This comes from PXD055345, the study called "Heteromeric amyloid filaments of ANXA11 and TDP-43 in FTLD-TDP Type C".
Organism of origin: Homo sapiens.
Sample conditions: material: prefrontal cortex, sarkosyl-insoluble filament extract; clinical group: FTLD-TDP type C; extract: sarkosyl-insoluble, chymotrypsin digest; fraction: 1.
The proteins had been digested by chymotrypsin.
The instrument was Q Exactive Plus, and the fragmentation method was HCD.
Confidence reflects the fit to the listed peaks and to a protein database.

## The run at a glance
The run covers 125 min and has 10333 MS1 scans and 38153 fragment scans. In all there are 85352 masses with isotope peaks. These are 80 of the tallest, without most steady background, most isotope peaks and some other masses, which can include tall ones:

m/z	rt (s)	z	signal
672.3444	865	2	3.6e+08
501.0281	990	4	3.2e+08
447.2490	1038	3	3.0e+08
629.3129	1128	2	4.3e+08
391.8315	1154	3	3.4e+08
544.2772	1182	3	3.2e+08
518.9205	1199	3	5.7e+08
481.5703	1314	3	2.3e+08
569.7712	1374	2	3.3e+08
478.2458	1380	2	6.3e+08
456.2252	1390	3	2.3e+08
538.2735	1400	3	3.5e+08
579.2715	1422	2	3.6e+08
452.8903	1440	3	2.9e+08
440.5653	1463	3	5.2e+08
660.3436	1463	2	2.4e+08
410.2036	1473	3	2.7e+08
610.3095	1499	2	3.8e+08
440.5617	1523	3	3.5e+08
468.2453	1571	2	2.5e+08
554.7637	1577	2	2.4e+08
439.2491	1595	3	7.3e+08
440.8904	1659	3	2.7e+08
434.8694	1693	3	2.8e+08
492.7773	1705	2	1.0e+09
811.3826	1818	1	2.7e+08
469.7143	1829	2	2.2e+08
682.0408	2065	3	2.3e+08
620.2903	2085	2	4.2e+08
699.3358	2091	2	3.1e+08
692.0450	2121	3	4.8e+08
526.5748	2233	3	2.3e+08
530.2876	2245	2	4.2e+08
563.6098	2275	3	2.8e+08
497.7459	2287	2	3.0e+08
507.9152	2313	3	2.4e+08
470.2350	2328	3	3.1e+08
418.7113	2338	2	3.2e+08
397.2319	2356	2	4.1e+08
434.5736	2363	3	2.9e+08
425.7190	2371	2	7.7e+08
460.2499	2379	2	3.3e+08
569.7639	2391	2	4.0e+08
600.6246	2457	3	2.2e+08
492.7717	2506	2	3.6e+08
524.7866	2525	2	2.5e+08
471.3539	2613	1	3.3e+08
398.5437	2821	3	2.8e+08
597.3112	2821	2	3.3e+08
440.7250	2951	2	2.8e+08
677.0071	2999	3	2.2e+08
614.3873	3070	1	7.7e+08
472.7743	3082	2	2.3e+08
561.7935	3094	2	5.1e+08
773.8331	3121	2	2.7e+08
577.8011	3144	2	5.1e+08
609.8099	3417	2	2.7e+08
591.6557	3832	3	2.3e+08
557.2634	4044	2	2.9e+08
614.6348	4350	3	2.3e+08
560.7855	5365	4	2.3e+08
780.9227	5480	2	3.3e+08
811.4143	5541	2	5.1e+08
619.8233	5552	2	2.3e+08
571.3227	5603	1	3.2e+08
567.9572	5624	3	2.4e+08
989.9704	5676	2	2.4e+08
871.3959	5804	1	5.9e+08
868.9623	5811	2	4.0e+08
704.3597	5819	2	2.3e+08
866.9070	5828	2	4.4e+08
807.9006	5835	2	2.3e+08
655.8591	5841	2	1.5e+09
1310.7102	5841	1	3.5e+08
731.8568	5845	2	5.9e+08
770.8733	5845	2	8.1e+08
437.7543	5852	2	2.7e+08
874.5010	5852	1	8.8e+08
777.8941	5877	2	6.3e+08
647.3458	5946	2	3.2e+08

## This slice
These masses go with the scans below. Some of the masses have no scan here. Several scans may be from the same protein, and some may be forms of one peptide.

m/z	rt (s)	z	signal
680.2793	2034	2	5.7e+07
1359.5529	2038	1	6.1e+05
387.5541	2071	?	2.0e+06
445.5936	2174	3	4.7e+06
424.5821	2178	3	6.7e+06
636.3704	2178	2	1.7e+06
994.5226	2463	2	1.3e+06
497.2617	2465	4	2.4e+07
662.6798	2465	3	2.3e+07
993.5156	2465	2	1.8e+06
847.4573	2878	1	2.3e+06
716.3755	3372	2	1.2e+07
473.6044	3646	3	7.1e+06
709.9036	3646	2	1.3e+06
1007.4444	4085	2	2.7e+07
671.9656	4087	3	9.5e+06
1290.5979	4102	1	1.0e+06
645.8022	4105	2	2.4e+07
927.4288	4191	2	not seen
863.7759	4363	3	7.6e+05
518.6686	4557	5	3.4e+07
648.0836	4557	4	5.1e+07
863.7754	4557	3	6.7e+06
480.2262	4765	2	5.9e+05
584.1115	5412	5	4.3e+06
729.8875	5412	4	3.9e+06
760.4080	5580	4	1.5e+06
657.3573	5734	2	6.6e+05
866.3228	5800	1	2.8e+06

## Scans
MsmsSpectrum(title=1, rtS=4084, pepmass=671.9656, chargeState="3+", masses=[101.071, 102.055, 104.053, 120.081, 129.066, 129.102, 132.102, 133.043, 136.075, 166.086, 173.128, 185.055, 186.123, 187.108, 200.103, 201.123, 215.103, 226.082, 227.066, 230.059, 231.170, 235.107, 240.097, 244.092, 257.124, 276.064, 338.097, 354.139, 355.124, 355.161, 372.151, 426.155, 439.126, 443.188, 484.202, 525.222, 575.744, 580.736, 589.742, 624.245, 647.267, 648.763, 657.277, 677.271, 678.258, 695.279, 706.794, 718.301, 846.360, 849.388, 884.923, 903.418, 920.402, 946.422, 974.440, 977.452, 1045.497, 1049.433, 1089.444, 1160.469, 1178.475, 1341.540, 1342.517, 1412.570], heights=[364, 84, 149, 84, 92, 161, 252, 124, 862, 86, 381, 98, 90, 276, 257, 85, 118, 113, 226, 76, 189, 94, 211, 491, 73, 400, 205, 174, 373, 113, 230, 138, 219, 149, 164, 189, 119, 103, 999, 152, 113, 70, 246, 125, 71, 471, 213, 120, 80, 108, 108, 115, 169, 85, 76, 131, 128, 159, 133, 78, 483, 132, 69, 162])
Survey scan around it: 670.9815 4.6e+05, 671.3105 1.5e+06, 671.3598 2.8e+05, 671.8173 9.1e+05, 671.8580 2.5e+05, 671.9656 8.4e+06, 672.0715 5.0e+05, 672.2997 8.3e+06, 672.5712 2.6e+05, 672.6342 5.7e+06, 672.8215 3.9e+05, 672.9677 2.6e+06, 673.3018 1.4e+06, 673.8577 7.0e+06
Top candidate: C(+57.02)DYGKAPGAEEYAQQDVL
Certainty: very high
Not ruled out: n/a
Source protein: 2',3'-cyclic-nucleotide 3'-phosphodiesterase (CNP, P09543)
Matched peaks: 132.102: y1, 231.170: y2, 276.064: b2, 439.126: b3, 624.245: b5, 695.279: b6, 1049.433: b10, 525.222: b10^2, 1178.475: b11, 589.742: b11^2, 1341.540: b12, 1412.570: b13, 706.794: b13^2, 677.271: b6-H2O, 678.258: b6-NH3, 1160.469: b11-H2O, 580.736: b11-H2O^2, 133.043: a1, 129.066: GA internal, 186.123: GK internal, 187.108: DV-CO internal, 200.103: AQ internal, 215.103: DV internal, 235.107: YA internal, 244.092: QD internal, 257.124: QQ internal, 355.161: PGAE internal, 372.151: QQD internal, 443.188: AQQD internal, 484.202: PGAEE internal, 647.267: PGAEEY internal, 101.071: imm. Q, 102.055: imm. E, 136.075: imm. Y

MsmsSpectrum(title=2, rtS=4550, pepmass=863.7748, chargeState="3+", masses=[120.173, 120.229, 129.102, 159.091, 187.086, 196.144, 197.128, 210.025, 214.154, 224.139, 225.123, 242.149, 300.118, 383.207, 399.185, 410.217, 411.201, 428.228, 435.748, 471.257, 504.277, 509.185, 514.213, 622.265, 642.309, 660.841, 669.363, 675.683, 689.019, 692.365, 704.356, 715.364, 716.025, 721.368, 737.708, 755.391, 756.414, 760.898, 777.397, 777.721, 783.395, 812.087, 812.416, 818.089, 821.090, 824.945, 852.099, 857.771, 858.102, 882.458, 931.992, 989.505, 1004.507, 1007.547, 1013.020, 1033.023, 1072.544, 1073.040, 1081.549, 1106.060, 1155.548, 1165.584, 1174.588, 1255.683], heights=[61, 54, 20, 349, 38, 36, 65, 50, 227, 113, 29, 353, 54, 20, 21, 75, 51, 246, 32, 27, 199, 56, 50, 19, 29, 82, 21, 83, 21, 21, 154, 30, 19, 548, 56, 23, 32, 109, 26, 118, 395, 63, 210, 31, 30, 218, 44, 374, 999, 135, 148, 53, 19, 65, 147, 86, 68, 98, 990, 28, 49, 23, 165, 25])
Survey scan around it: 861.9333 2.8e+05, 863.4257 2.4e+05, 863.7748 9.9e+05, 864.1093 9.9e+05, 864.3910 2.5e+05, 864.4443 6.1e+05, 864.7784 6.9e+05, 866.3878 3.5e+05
Top candidate: QLWPSDVDKLSPTDNLPRGSRAH
Certainty: very high
Not ruled out: n/a
Source protein: 2',3'-cyclic-nucleotide 3'-phosphodiesterase (CNP, P09543)
Matched peaks: 1007.547: y9, 504.277: y9^2, 660.841: y12^2, 704.356: y13^2, 760.898: y14^2, 824.945: y15^2, 882.458: y16^2, 931.992: y17^2, 989.505: y18^2, 1033.023: y19^2, 1081.549: y20^2, 721.368: y20^3, 1174.588: y21^2, 783.395: y21^3, 821.090: y22^3, 242.149: b2, 428.228: b3, 1072.544: y20-H2O^2, 1073.040: y20-NH3^2, 224.139: b2-H2O, 225.123: b2-NH3, 410.217: b3-H2O, 411.201: b3-NH3, 1165.584: b10-NH3, 214.154: a2, 857.771: precursor-H2O^3, 858.102: precursor-NH3^3, 300.118: PSD internal, 399.185: PSDV internal, 514.213: PSDVD internal, 642.309: PSDVDK internal, 159.091: imm. W

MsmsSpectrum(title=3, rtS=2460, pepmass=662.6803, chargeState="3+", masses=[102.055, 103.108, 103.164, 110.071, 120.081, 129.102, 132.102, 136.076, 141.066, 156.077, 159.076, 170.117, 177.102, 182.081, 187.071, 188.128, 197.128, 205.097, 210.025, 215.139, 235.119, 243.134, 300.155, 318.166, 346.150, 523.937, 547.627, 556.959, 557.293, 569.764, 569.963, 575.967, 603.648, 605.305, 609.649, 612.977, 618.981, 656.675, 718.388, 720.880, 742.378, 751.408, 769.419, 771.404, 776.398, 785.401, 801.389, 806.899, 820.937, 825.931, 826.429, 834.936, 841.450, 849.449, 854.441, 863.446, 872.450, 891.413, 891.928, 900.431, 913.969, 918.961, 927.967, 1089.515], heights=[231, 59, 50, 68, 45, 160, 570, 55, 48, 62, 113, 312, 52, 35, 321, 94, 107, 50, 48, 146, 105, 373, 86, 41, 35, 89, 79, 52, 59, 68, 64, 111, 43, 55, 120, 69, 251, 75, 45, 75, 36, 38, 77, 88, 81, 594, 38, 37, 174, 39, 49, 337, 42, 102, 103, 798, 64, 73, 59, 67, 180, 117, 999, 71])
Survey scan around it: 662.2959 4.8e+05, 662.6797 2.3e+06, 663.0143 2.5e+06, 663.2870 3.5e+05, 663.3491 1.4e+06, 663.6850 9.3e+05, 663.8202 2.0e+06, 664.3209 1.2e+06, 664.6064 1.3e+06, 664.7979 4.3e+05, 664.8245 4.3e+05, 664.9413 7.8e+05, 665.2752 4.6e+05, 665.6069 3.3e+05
Top candidate: EILRQEKGGSRGEEVGEL
Certainty: high
Not ruled out: n/a
Source protein: 2',3'-cyclic-nucleotide 3'-phosphodiesterase (CNP, P09543)
Matched peaks: 132.102: y1, 318.166: y3, 1089.515: y11, 872.450: y16^2, 243.134: b2, 769.419: b6, 720.880: b13^2, 785.401: b14^2, 834.936: b15^2, 863.446: b16^2, 927.967: b17^2, 300.155: y3-H2O, 806.899: y15-H2O^2, 751.408: b6-H2O, 776.398: b14-H2O^2, 825.931: b15-H2O^2, 826.429: b15-NH3^2, 854.441: b16-H2O^2, 918.961: b17-H2O^2, 102.055: a1, 215.139: a2, 656.675: precursor-H2O^3, 159.076: GE-CO internal, 187.071: GE internal

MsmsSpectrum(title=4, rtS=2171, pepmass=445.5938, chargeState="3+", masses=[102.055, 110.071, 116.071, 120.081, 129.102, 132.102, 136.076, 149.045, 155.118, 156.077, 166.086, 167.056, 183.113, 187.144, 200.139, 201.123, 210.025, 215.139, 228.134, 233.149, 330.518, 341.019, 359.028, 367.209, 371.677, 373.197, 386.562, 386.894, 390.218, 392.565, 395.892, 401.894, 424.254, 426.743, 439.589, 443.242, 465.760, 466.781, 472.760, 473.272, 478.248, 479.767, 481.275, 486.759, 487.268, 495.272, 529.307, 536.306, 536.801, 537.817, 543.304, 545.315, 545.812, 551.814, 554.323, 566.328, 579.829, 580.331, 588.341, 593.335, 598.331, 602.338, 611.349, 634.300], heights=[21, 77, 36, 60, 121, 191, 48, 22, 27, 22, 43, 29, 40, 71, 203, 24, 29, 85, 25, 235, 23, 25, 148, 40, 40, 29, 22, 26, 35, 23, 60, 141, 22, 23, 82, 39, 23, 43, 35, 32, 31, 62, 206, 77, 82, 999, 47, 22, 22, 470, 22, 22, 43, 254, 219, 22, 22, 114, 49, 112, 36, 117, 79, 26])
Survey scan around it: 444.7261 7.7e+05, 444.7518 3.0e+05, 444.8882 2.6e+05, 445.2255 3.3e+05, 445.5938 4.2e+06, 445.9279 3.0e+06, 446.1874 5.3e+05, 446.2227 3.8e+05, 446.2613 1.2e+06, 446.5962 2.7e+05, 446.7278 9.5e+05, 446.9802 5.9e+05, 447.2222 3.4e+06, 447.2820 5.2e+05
Top candidate: NLPRGSRAHITL
Certainty: very high
Not ruled out: n/a
Source protein: 2',3'-cyclic-nucleotide 3'-phosphodiesterase (CNP, P09543)
Matched peaks: 132.102: y1, 233.149: y2, 554.323: y5, 228.134: b2, 426.743: b8^2, 495.272: b9^2, 551.814: b10^2, 602.338: b11^2, 215.139: y2-H2O, 545.315: y10-H2O^2, 545.812: y10-NH3^2, 486.759: b9-NH3^2, 543.304: b10-NH3^2, 593.335: b11-H2O^2, 200.139: a2, 439.589: precursor-H2O^3, 110.071: imm. H

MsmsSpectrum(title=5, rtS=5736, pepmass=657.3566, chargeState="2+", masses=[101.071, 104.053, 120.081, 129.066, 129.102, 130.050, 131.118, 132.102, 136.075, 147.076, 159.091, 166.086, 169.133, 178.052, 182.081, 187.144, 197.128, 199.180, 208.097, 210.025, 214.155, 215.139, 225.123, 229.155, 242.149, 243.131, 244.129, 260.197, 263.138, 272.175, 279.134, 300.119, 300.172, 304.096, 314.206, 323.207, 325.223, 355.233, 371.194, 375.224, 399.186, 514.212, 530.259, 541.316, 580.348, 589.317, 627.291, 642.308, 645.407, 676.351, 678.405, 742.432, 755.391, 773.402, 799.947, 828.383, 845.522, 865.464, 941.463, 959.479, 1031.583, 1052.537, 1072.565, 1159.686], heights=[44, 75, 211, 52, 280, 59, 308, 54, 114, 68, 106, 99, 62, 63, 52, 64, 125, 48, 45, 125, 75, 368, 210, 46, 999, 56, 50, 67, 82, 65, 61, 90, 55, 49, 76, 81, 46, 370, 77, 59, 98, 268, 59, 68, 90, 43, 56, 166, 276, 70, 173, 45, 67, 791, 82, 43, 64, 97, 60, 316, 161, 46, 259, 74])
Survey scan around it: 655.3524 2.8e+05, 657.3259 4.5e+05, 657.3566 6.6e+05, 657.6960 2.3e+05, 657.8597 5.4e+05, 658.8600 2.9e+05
Top candidate: LQLWPSDVDKL
Certainty: very high
Not ruled out: n/a
Source protein: 2',3'-cyclic-nucleotide 3'-phosphodiesterase (CNP, P09543)
Matched peaks: 132.102: y1, 260.197: y2, 375.224: y3, 589.317: y5, 676.351: y6, 773.402: y7, 959.479: y8, 1072.565: y9, 242.149: b2, 355.233: b3, 541.316: b4, 755.391: y7-H2O, 941.463: y8-H2O, 225.123: b2-NH3, 214.155: a2, 244.129: DK internal, 272.175: LW-CO internal, 300.119: PSD internal, 300.172: LW internal, 399.186: PSDV internal, 514.212: PSDVD internal, 642.308: PSDVDK internal, 101.071: imm. Q, 159.091: imm. W

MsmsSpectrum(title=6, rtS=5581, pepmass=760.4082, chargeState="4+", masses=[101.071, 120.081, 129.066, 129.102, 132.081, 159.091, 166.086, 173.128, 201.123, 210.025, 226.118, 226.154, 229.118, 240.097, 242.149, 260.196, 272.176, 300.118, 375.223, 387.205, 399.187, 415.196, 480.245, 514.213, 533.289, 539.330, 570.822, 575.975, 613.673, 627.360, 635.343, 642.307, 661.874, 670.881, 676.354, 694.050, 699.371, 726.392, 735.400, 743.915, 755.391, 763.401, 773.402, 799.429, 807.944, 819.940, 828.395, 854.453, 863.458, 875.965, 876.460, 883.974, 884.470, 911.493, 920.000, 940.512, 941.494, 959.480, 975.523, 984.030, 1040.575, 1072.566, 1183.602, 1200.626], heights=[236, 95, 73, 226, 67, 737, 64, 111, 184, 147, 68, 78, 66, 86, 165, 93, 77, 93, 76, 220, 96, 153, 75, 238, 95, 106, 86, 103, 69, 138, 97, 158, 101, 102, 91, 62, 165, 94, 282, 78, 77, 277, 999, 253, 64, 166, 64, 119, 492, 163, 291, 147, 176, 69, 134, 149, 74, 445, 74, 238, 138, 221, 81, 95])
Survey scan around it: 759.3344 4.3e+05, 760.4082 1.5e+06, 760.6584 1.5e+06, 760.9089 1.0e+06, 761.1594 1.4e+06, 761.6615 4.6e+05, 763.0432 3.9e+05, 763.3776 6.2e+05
Compared with scan 5, the neutral mass is about 1724.91 Da heavier. The peaks in common include scan 5's y2, y3, y6, y7, y8 and y9.
Top candidate: VTPKTTGARVELSEQQLQLWPSDVDKL
Certainty: very high
Not ruled out: n/a
Source protein: 2',3'-cyclic-nucleotide 3'-phosphodiesterase (CNP, P09543)
Matched peaks: 260.196: y2, 375.223: y3, 676.354: y6, 773.402: y7, 387.205: y7^2, 959.480: y8, 480.245: y8^2, 1072.566: y9, 1200.626: y10, 201.123: b2, 570.822: b11^2, 627.360: b12^2, 670.881: b13^2, 735.400: b14^2, 799.429: b15^2, 533.289: b15^3, 863.458: b16^2, 575.975: b16^3, 920.000: b17^2, 613.673: b17^3, 984.030: b18^2, 1040.575: b19^2, 694.050: b19^3, 755.391: y7-H2O, 1183.602: y10-NH3, 661.874: b13-H2O^2, 726.392: b14-H2O^2, 854.453: b16-H2O^2, 911.493: b17-NH3^2, 975.523: b18-NH3^2, 173.128: a2, 129.066: GA internal, 226.154: PK internal, 229.118: VE internal, 242.149: QL internal, 300.118: PSD internal, 399.187: PSDV internal, 514.213: PSDVD internal, 642.307: PSDVDK internal, 101.071: imm. Q, 159.091: imm. W

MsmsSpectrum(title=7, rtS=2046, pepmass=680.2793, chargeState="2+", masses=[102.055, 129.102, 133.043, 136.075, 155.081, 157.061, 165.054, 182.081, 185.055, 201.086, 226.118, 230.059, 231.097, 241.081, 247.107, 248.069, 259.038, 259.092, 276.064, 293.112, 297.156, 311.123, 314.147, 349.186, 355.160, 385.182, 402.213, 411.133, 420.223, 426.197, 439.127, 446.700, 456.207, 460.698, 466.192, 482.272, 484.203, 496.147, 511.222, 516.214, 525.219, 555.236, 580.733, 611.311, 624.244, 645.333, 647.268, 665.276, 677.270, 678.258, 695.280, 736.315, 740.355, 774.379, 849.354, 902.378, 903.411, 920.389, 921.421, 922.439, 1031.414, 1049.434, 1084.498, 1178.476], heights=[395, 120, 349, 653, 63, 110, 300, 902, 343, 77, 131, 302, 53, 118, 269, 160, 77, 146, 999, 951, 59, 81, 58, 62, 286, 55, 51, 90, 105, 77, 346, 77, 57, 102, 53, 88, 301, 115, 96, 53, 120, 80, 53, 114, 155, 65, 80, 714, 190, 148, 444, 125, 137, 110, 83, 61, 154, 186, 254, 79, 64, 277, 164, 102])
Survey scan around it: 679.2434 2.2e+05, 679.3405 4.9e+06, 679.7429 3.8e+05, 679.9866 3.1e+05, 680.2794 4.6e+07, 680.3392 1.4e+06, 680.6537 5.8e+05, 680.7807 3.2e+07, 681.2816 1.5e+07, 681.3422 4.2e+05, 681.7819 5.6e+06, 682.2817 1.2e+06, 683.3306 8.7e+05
Relative to scan 1, this peptide measures about 654.33 Da lighter. Shared peaks include scan 1's b2, b3, b5, b6, b10, b10^2 and b11.
Top candidate: C(+57.02)DYGKAPGAEEY
Certainty: very high
Not ruled out: n/a
Source protein: 2',3'-cyclic-nucleotide 3'-phosphodiesterase (CNP, P09543)
Matched peaks: 182.081: y1, 311.123: y2, 665.276: y6, 736.315: y7, 921.421: y9, 1084.498: y10, 276.064: b2, 439.127: b3, 496.147: b4, 624.244: b5, 695.280: b6, 849.354: b8, 920.389: b9, 460.698: b9^2, 1049.434: b10, 525.219: b10^2, 1178.476: b11, 293.112: y2-H2O, 647.268: y6-H2O, 903.411: y9-H2O, 677.270: b6-H2O, 678.258: b6-NH3, 902.378: b9-H2O, 1031.414: b10-H2O, 516.214: b10-H2O^2, 580.733: b11-H2O^2, 133.043: a1, 248.069: a2, 411.133: a3, 155.081: PG internal, 201.086: AE internal, 226.118: APG internal, 231.097: EE-CO internal, 241.081: EE-H2O internal, 259.092: EE internal, 297.156: APGA internal, 349.186: YGK internal, 355.160: PGAE internal, 420.223: YGKA internal, 484.203: PGAEE internal, 102.055: imm. E, 136.075: imm. Y

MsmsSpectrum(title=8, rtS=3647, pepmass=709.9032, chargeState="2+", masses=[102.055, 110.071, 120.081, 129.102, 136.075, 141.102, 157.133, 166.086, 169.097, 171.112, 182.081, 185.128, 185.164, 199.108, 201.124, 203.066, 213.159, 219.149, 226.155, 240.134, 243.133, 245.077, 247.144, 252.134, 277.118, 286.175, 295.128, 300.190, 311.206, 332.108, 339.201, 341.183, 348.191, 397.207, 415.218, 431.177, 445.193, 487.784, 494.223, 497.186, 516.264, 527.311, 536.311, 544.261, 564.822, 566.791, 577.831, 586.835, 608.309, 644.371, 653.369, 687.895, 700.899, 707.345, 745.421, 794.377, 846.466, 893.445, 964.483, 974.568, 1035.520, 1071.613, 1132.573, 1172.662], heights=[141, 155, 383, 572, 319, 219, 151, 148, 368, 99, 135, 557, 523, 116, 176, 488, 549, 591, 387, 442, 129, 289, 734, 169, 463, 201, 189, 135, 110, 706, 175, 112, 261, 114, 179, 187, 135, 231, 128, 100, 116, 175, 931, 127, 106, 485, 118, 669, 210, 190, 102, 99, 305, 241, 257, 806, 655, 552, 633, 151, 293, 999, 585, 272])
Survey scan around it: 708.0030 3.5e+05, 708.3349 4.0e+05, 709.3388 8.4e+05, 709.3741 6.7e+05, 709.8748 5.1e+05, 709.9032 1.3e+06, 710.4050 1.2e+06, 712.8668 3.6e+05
Top candidate: FVTPKTTGARVEL
Certainty: very high
Not ruled out: n/a
Source protein: 2',3'-cyclic-nucleotide 3'-phosphodiesterase (CNP, P09543)
Matched peaks: 644.371: y6, 745.421: y7, 846.466: y8, 974.568: y9, 487.784: y9^2, 1071.613: y10, 536.311: y10^2, 1172.662: y11, 586.835: y11^2, 247.144: b2, 348.191: b3, 243.133: y2-H2O, 527.311: y10-H2O^2, 577.831: y11-H2O^2, 219.149: a2, 700.899: precursor-H2O^2, 102.055: imm. E, 120.081: imm. F

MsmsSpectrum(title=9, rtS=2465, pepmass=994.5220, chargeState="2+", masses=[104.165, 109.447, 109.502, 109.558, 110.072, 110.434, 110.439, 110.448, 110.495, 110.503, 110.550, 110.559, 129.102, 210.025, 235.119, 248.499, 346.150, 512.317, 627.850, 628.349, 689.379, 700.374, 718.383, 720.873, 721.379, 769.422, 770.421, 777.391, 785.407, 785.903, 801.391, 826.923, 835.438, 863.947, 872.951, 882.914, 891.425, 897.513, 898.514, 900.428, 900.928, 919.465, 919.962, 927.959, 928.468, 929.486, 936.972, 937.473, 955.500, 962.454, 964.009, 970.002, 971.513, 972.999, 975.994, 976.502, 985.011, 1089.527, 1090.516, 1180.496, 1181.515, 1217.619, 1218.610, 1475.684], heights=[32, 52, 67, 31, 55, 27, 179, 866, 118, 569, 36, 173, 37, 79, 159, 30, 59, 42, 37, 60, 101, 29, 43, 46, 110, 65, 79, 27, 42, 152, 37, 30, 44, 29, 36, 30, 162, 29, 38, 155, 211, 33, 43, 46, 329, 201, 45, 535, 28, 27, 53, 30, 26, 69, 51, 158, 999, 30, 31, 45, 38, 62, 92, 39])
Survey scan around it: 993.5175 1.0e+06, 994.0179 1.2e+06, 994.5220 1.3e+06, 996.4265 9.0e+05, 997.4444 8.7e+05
Top candidate: EILRQEKGGSRGEEVGEL isolated at M+2
Certainty: high
Not ruled out: n/a
Source protein: 2',3'-cyclic-nucleotide 3'-phosphodiesterase (CNP, P09543)
Matched peaks: 1089.527: y11, 1217.619: y12, 512.317: b4, 769.422: b6, 897.513: b7, 627.850: b11^2, 720.873: b13^2, 785.407: b14^2, 927.959: b17^2, 863.947: y16-NH3^2, 919.465: b17-NH3^2, 985.011: precursor-NH3^2, 628.349: b11^2 iso1, 721.379: b13^2 iso1, 770.421: b6 iso1, 785.903: b14^2 iso1, 898.514: b7 iso1, 919.962: b17-NH3^2 iso1, 928.468: b17^2 iso1

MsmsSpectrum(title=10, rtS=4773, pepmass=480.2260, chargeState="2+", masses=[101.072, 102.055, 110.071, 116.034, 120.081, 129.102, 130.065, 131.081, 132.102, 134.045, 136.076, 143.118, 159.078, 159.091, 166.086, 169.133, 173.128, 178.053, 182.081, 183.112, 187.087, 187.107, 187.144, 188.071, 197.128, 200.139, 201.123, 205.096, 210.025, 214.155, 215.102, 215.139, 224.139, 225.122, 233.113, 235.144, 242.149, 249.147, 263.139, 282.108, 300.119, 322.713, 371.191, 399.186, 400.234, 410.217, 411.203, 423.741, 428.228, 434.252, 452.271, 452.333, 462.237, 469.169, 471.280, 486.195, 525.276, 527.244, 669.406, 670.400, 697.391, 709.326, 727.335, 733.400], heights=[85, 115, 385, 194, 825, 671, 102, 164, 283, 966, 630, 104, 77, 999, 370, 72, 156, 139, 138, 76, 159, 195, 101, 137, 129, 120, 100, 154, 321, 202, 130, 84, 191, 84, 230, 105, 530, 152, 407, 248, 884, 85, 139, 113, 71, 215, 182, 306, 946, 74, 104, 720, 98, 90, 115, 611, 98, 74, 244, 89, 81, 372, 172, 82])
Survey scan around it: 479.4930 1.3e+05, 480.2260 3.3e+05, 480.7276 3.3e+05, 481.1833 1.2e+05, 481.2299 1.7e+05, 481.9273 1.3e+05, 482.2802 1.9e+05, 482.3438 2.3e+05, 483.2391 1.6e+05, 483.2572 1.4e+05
Top candidate: QLWPSDVD
Certainty: very high
Not ruled out: n/a
Source protein: 2',3'-cyclic-nucleotide 3'-phosphodiesterase (CNP, P09543)
Matched peaks: 134.045: y1, 233.113: y2, 242.149: b2, 428.228: b3, 525.276: b4, 727.335: b6, 116.034: y1-H2O, 215.102: y2-H2O, 224.139: b2-H2O, 225.122: b2-NH3, 410.217: b3-H2O, 411.203: b3-NH3, 709.326: b6-H2O, 101.072: a1, 214.155: a2, 400.234: a3, 282.108: PSD-H2O internal, 300.119: PSD internal, 399.186: PSDV internal, 486.195: WPSD internal, 159.091: imm. W

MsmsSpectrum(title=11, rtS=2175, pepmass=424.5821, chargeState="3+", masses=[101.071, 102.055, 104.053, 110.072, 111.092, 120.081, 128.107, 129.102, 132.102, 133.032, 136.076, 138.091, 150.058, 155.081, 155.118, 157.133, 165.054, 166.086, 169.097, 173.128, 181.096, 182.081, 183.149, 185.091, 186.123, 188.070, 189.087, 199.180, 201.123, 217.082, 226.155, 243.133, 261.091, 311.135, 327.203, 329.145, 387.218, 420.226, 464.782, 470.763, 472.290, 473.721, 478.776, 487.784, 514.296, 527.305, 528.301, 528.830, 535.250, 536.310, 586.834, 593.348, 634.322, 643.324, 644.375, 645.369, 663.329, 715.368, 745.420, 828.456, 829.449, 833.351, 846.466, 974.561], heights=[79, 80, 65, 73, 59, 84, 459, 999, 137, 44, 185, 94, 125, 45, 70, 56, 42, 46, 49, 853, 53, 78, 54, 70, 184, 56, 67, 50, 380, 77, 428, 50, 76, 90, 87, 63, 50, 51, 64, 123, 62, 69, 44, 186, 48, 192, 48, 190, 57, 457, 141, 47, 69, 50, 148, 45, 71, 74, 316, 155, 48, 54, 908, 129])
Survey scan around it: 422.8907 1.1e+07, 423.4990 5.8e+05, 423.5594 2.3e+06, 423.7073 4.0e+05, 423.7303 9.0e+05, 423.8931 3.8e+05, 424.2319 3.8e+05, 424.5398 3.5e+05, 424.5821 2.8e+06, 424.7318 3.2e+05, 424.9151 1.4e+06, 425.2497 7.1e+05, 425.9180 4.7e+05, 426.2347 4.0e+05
Relative to scan 8, this peptide measures about 147.07 Da lighter. Recurring here: that scan's y6, y7, y8, y9, y9^2, y10^2 and y11^2. Moved by the same mass: scan 8's b3 to 201.123 (b2 here).
Top candidate: VTPKTTGARVEL
Certainty: very high
Not ruled out: n/a
Source protein: 2',3'-cyclic-nucleotide 3'-phosphodiesterase (CNP, P09543)
Matched peaks: 132.102: y1, 644.375: y6, 745.420: y7, 846.466: y8, 974.561: y9, 487.784: y9^2, 536.310: y10^2, 586.834: y11^2, 201.123: b2, 243.133: y2-H2O, 828.456: y8-H2O, 478.776: y9-H2O^2, 527.305: y10-H2O^2, 173.128: a2, 226.155: PK internal, 327.203: TPK internal, 102.055: imm. E

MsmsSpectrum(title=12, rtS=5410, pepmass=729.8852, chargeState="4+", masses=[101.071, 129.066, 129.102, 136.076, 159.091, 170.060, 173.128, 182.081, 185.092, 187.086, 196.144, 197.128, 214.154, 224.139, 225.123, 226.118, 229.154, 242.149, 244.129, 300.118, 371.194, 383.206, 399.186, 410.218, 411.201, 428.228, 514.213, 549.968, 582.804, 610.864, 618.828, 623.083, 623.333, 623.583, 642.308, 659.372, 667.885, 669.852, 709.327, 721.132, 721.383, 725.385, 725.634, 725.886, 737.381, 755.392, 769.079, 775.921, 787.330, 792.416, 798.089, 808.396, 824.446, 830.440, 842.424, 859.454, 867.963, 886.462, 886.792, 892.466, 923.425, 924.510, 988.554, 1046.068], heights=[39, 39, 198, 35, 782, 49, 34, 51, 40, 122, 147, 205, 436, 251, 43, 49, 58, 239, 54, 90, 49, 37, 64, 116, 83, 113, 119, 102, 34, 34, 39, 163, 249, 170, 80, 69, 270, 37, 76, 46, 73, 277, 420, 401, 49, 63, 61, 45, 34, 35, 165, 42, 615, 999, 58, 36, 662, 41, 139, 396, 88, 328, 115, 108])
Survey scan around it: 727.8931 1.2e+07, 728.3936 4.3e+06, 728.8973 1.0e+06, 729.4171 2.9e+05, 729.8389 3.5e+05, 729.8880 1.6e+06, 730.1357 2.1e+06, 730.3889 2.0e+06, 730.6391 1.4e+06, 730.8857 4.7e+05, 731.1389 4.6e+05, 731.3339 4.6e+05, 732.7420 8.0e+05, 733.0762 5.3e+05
Against scan 2, this peptide measures about 327.21 Da heavier. Recurring here: scan 2's b2 and b3. Moved by the same mass, divided by the ion's charge: that scan's y9^2 to 667.885 (y12^2 here), y12^2 to 824.446 (y15^2 here), y13^2 to 867.963 (y16^2 here), y14^2 to 924.510 (y17^2 here), y15^2 to 988.554 (y18^2 here).
Top candidate: QLWPSDVDKLSPTDNLPRGSRAHITL
Certainty: very high
Not ruled out: n/a
Source protein: 2',3'-cyclic-nucleotide 3'-phosphodiesterase (CNP, P09543)
Matched peaks: 610.864: y11^2, 667.885: y12^2, 775.921: y14^2, 824.446: y15^2, 549.968: y15^3, 867.963: y16^2, 924.510: y17^2, 988.554: y18^2, 659.372: y18^3, 1046.068: y19^2, 769.079: y21^3, 798.089: y22^3, 830.440: y23^3, 623.083: y23^4, 892.466: y24^3, 242.149: b2, 428.228: b3, 859.454: y16-NH3^2, 224.139: b2-H2O, 225.123: b2-NH3, 410.218: b3-H2O, 411.201: b3-NH3, 709.327: b6-H2O, 808.396: b7-H2O, 923.425: b8-H2O, 582.804: b10-H2O^2, 101.071: a1, 214.154: a2, 725.634: precursor-NH3^4, 185.092: PS internal, 244.129: DK internal, 300.118: PSD internal, 399.186: PSDV internal, 514.213: PSDVD internal, 642.308: PSDVDK internal, 159.091: imm. W, 623.333: y23^4 iso1, 623.583: y23^4 iso2, 725.886: precursor-NH3^4 iso1

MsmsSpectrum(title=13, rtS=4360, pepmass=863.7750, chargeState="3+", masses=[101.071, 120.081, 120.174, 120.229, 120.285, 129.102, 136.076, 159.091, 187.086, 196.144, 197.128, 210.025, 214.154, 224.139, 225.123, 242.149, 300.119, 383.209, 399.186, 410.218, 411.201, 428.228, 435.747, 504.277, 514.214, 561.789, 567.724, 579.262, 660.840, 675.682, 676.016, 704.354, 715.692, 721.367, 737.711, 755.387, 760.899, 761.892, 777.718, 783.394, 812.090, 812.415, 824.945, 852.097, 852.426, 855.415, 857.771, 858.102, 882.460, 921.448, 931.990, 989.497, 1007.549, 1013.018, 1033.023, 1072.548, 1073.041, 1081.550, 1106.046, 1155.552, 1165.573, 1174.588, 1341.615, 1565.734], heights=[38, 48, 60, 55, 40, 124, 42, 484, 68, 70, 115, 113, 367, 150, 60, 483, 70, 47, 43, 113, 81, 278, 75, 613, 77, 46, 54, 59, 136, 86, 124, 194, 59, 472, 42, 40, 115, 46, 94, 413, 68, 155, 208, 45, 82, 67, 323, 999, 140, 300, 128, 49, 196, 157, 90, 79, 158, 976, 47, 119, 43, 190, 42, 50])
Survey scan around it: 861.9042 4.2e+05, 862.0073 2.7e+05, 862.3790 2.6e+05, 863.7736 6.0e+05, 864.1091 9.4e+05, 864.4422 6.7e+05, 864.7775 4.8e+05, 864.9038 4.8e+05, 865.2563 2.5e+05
The same precursor as scan 2, but 3 min earlier. The peaks in common include that scan's y16^2, y17^2, y18^2, y19^2, y20^2, y20^3, y21^2 and y21^3.
Top candidate: QLWPSDVDKLSPTDNLPRGSRAH
Certainty: very high
Not ruled out: n/a
Source protein: 2',3'-cyclic-nucleotide 3'-phosphodiesterase (CNP, P09543)
Matched peaks: 1007.549: y9, 504.277: y9^2, 561.789: y10^2, 660.840: y12^2, 704.354: y13^2, 760.899: y14^2, 824.945: y15^2, 882.460: y16^2, 931.990: y17^2, 989.497: y18^2, 1033.023: y19^2, 1081.550: y20^2, 721.367: y20^3, 1174.588: y21^2, 783.394: y21^3, 242.149: b2, 428.228: b3, 1072.548: y20-H2O^2, 1073.041: y20-NH3^2, 224.139: b2-H2O, 225.123: b2-NH3, 410.218: b3-H2O, 411.201: b3-NH3, 1565.734: b14-NH3, 101.071: a1, 214.154: a2, 857.771: precursor-H2O^3, 858.102: precursor-NH3^3, 300.119: PSD internal, 399.186: PSDV internal, 514.214: PSDVD internal, 159.091: imm. W

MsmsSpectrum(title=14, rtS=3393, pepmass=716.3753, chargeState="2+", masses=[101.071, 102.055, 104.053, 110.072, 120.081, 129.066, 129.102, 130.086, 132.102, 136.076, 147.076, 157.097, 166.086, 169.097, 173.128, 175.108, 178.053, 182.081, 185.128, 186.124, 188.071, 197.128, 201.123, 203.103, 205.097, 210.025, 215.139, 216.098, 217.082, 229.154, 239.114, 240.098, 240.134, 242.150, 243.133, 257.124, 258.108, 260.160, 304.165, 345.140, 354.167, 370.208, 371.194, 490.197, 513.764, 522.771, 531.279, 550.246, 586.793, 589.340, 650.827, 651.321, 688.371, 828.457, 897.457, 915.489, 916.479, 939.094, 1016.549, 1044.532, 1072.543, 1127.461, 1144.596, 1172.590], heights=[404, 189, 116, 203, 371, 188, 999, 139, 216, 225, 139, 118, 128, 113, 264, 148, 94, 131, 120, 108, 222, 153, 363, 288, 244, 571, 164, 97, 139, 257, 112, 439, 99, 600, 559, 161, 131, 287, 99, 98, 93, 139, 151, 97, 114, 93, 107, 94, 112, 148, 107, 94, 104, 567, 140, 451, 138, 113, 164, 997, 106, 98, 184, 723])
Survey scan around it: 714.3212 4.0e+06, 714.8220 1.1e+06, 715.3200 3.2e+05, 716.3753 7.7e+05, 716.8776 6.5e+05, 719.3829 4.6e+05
Top candidate: TTGARVELSEQQL
Certainty: very high
Not ruled out: n/a
Source protein: 2',3'-cyclic-nucleotide 3'-phosphodiesterase (CNP, P09543)
Matched peaks: 132.102: y1, 260.160: y2, 203.103: b2, 828.457: b8, 915.489: b9, 1044.532: b10, 522.771: b10^2, 1172.590: b11, 586.793: b11^2, 650.827: b12^2, 242.150: y2-H2O, 243.133: y2-NH3, 370.208: y3-H2O, 371.194: y3-NH3, 513.764: b10-H2O^2, 175.108: a2, 1144.596: a11, 345.140: SEQ internal, 101.071: imm. Q, 102.055: imm. E

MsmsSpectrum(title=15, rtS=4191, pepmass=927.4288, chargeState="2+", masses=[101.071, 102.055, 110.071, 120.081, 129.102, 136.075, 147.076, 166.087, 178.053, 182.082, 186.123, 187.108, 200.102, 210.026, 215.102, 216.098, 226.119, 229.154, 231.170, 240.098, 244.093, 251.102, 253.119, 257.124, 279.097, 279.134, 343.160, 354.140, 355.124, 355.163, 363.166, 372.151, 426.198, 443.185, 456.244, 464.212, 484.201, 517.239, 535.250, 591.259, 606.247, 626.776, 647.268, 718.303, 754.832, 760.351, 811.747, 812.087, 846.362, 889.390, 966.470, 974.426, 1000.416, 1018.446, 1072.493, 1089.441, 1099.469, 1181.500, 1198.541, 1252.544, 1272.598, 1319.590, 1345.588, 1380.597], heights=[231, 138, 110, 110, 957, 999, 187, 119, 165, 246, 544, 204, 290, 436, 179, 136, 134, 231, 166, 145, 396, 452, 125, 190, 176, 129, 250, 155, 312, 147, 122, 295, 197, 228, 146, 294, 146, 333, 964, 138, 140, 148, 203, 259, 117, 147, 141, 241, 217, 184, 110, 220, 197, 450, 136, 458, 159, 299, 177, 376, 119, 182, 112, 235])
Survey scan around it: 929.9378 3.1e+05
Compared with scan 1, the neutral mass is about 160.03 Da lighter. Recurring here: that scan's y2. Shifted by that mass: scan 1's b3 to 279.097 (b2 here), b5 to 464.212 (b4 here), b6 to 535.250 (b5 here), b10 to 889.390 (b9 here), b11 to 1018.446 (b10 here).
Top candidate: DYGKAPGAEEYAQQDVL
Certainty: very high
Not ruled out: n/a
Source protein: 2',3'-cyclic-nucleotide 3'-phosphodiesterase (CNP, P09543)
Matched peaks: 231.170: y2, 1319.590: y12, 279.097: b2, 464.212: b4, 535.250: b5, 760.351: b8, 889.390: b9, 1018.446: b10, 1181.500: b11, 591.259: b11^2, 1252.544: b12, 626.776: b12^2, 1380.597: b13, 754.832: b14^2, 456.244: y4-H2O, 517.239: b5-H2O, 251.102: a2, 226.119: APG internal, 343.160: QDV internal, 363.166: YAQ internal, 372.151: QQD internal, 443.185: AQQD internal, 484.201: PGAEE internal, 647.268: PGAEEY internal, 101.071: imm. Q, 102.055: imm. E, 136.075: imm. Y

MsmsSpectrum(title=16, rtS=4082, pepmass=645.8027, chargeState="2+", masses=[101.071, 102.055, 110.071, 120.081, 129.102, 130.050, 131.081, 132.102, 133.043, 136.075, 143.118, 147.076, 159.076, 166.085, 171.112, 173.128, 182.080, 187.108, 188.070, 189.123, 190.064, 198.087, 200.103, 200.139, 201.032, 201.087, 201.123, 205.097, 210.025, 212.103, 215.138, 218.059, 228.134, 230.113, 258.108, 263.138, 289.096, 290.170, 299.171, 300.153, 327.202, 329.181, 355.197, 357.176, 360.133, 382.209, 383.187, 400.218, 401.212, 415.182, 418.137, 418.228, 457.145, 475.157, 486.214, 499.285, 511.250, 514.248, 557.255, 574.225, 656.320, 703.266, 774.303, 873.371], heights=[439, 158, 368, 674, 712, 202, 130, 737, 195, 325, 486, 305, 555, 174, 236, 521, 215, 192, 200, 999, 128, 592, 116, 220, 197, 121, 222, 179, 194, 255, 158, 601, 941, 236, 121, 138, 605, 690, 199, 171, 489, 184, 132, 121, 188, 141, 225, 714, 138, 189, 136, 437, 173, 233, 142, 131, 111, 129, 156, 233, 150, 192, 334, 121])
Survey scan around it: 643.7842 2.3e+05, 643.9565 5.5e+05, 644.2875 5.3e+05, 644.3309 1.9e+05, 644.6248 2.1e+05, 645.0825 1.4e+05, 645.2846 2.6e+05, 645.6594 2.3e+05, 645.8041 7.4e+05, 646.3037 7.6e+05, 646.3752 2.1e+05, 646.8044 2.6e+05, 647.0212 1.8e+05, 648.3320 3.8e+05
Top candidate: GC(+57.02)AADVEAVQTGL
Certainty: very high
Not ruled out: n/a
Source protein: 2',3'-cyclic-nucleotide 3'-phosphodiesterase (CNP, P09543)
Matched peaks: 132.102: y1, 189.123: y2, 290.170: y3, 418.228: y4, 218.059: b2, 289.096: b3, 360.133: b4, 475.157: b5, 574.225: b6, 703.266: b7, 774.303: b8, 873.371: b9, 171.112: y2-H2O, 400.218: y4-H2O, 499.285: y5-H2O, 457.145: b5-H2O, 190.064: a2, 258.108: AAD internal, 299.171: AVQ internal, 300.153: VEA internal, 329.181: VQT internal, 357.176: AADV internal, 415.182: ADVE internal, 418.137: C(+57.02)AAD internal, 101.071: imm. Q, 102.055: imm. E, 133.043: imm. C(cam)

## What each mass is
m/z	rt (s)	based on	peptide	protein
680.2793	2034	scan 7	C(+57.02)DYGKAPGAEEY	CNP
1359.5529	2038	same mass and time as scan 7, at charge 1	C(+57.02)DYGKAPGAEEY	CNP
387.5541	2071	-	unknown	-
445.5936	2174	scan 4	NLPRGSRAHITL	CNP
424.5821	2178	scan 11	VTPKTTGARVEL	CNP
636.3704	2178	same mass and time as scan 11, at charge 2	VTPKTTGARVEL	CNP
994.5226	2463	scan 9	EILRQEKGGSRGEEVGEL isolated at M+2	CNP
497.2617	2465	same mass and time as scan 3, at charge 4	EILRQEKGGSRGEEVGEL	CNP
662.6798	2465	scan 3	EILRQEKGGSRGEEVGEL	CNP
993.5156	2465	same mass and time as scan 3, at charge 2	EILRQEKGGSRGEEVGEL	CNP
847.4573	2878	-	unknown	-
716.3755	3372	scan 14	TTGARVELSEQQL	CNP
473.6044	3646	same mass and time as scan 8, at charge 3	FVTPKTTGARVEL	CNP
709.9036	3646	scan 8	FVTPKTTGARVEL	CNP
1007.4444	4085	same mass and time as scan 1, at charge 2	C(+57.02)DYGKAPGAEEYAQQDVL	CNP
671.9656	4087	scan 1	C(+57.02)DYGKAPGAEEYAQQDVL	CNP
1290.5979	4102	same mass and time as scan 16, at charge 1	GC(+57.02)AADVEAVQTGL	CNP
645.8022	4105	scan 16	GC(+57.02)AADVEAVQTGL	CNP
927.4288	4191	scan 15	DYGKAPGAEEYAQQDVL	CNP
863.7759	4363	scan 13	QLWPSDVDKLSPTDNLPRGSRAH	CNP
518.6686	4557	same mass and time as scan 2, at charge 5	QLWPSDVDKLSPTDNLPRGSRAH	CNP
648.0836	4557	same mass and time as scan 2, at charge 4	QLWPSDVDKLSPTDNLPRGSRAH	CNP
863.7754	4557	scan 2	QLWPSDVDKLSPTDNLPRGSRAH	CNP
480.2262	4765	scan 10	QLWPSDVD	CNP
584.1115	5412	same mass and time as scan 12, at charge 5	QLWPSDVDKLSPTDNLPRGSRAHITL	CNP
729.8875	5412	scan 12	QLWPSDVDKLSPTDNLPRGSRAHITL	CNP
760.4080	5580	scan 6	VTPKTTGARVELSEQQLQLWPSDVDKL	CNP
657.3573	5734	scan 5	LQLWPSDVDKL	CNP
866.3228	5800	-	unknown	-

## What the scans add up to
- Scans 1, 2, 3, 4, 5, 6, 7, 8, 9, 10, 11, 12, 13, 14, 15 and 16: 14 peptides of 2',3'-cyclic-nucleotide 3'-phosphodiesterase (CNP, P09543). These scans cover residues 257-274, 290-346 and 350-367 of its 421 residues.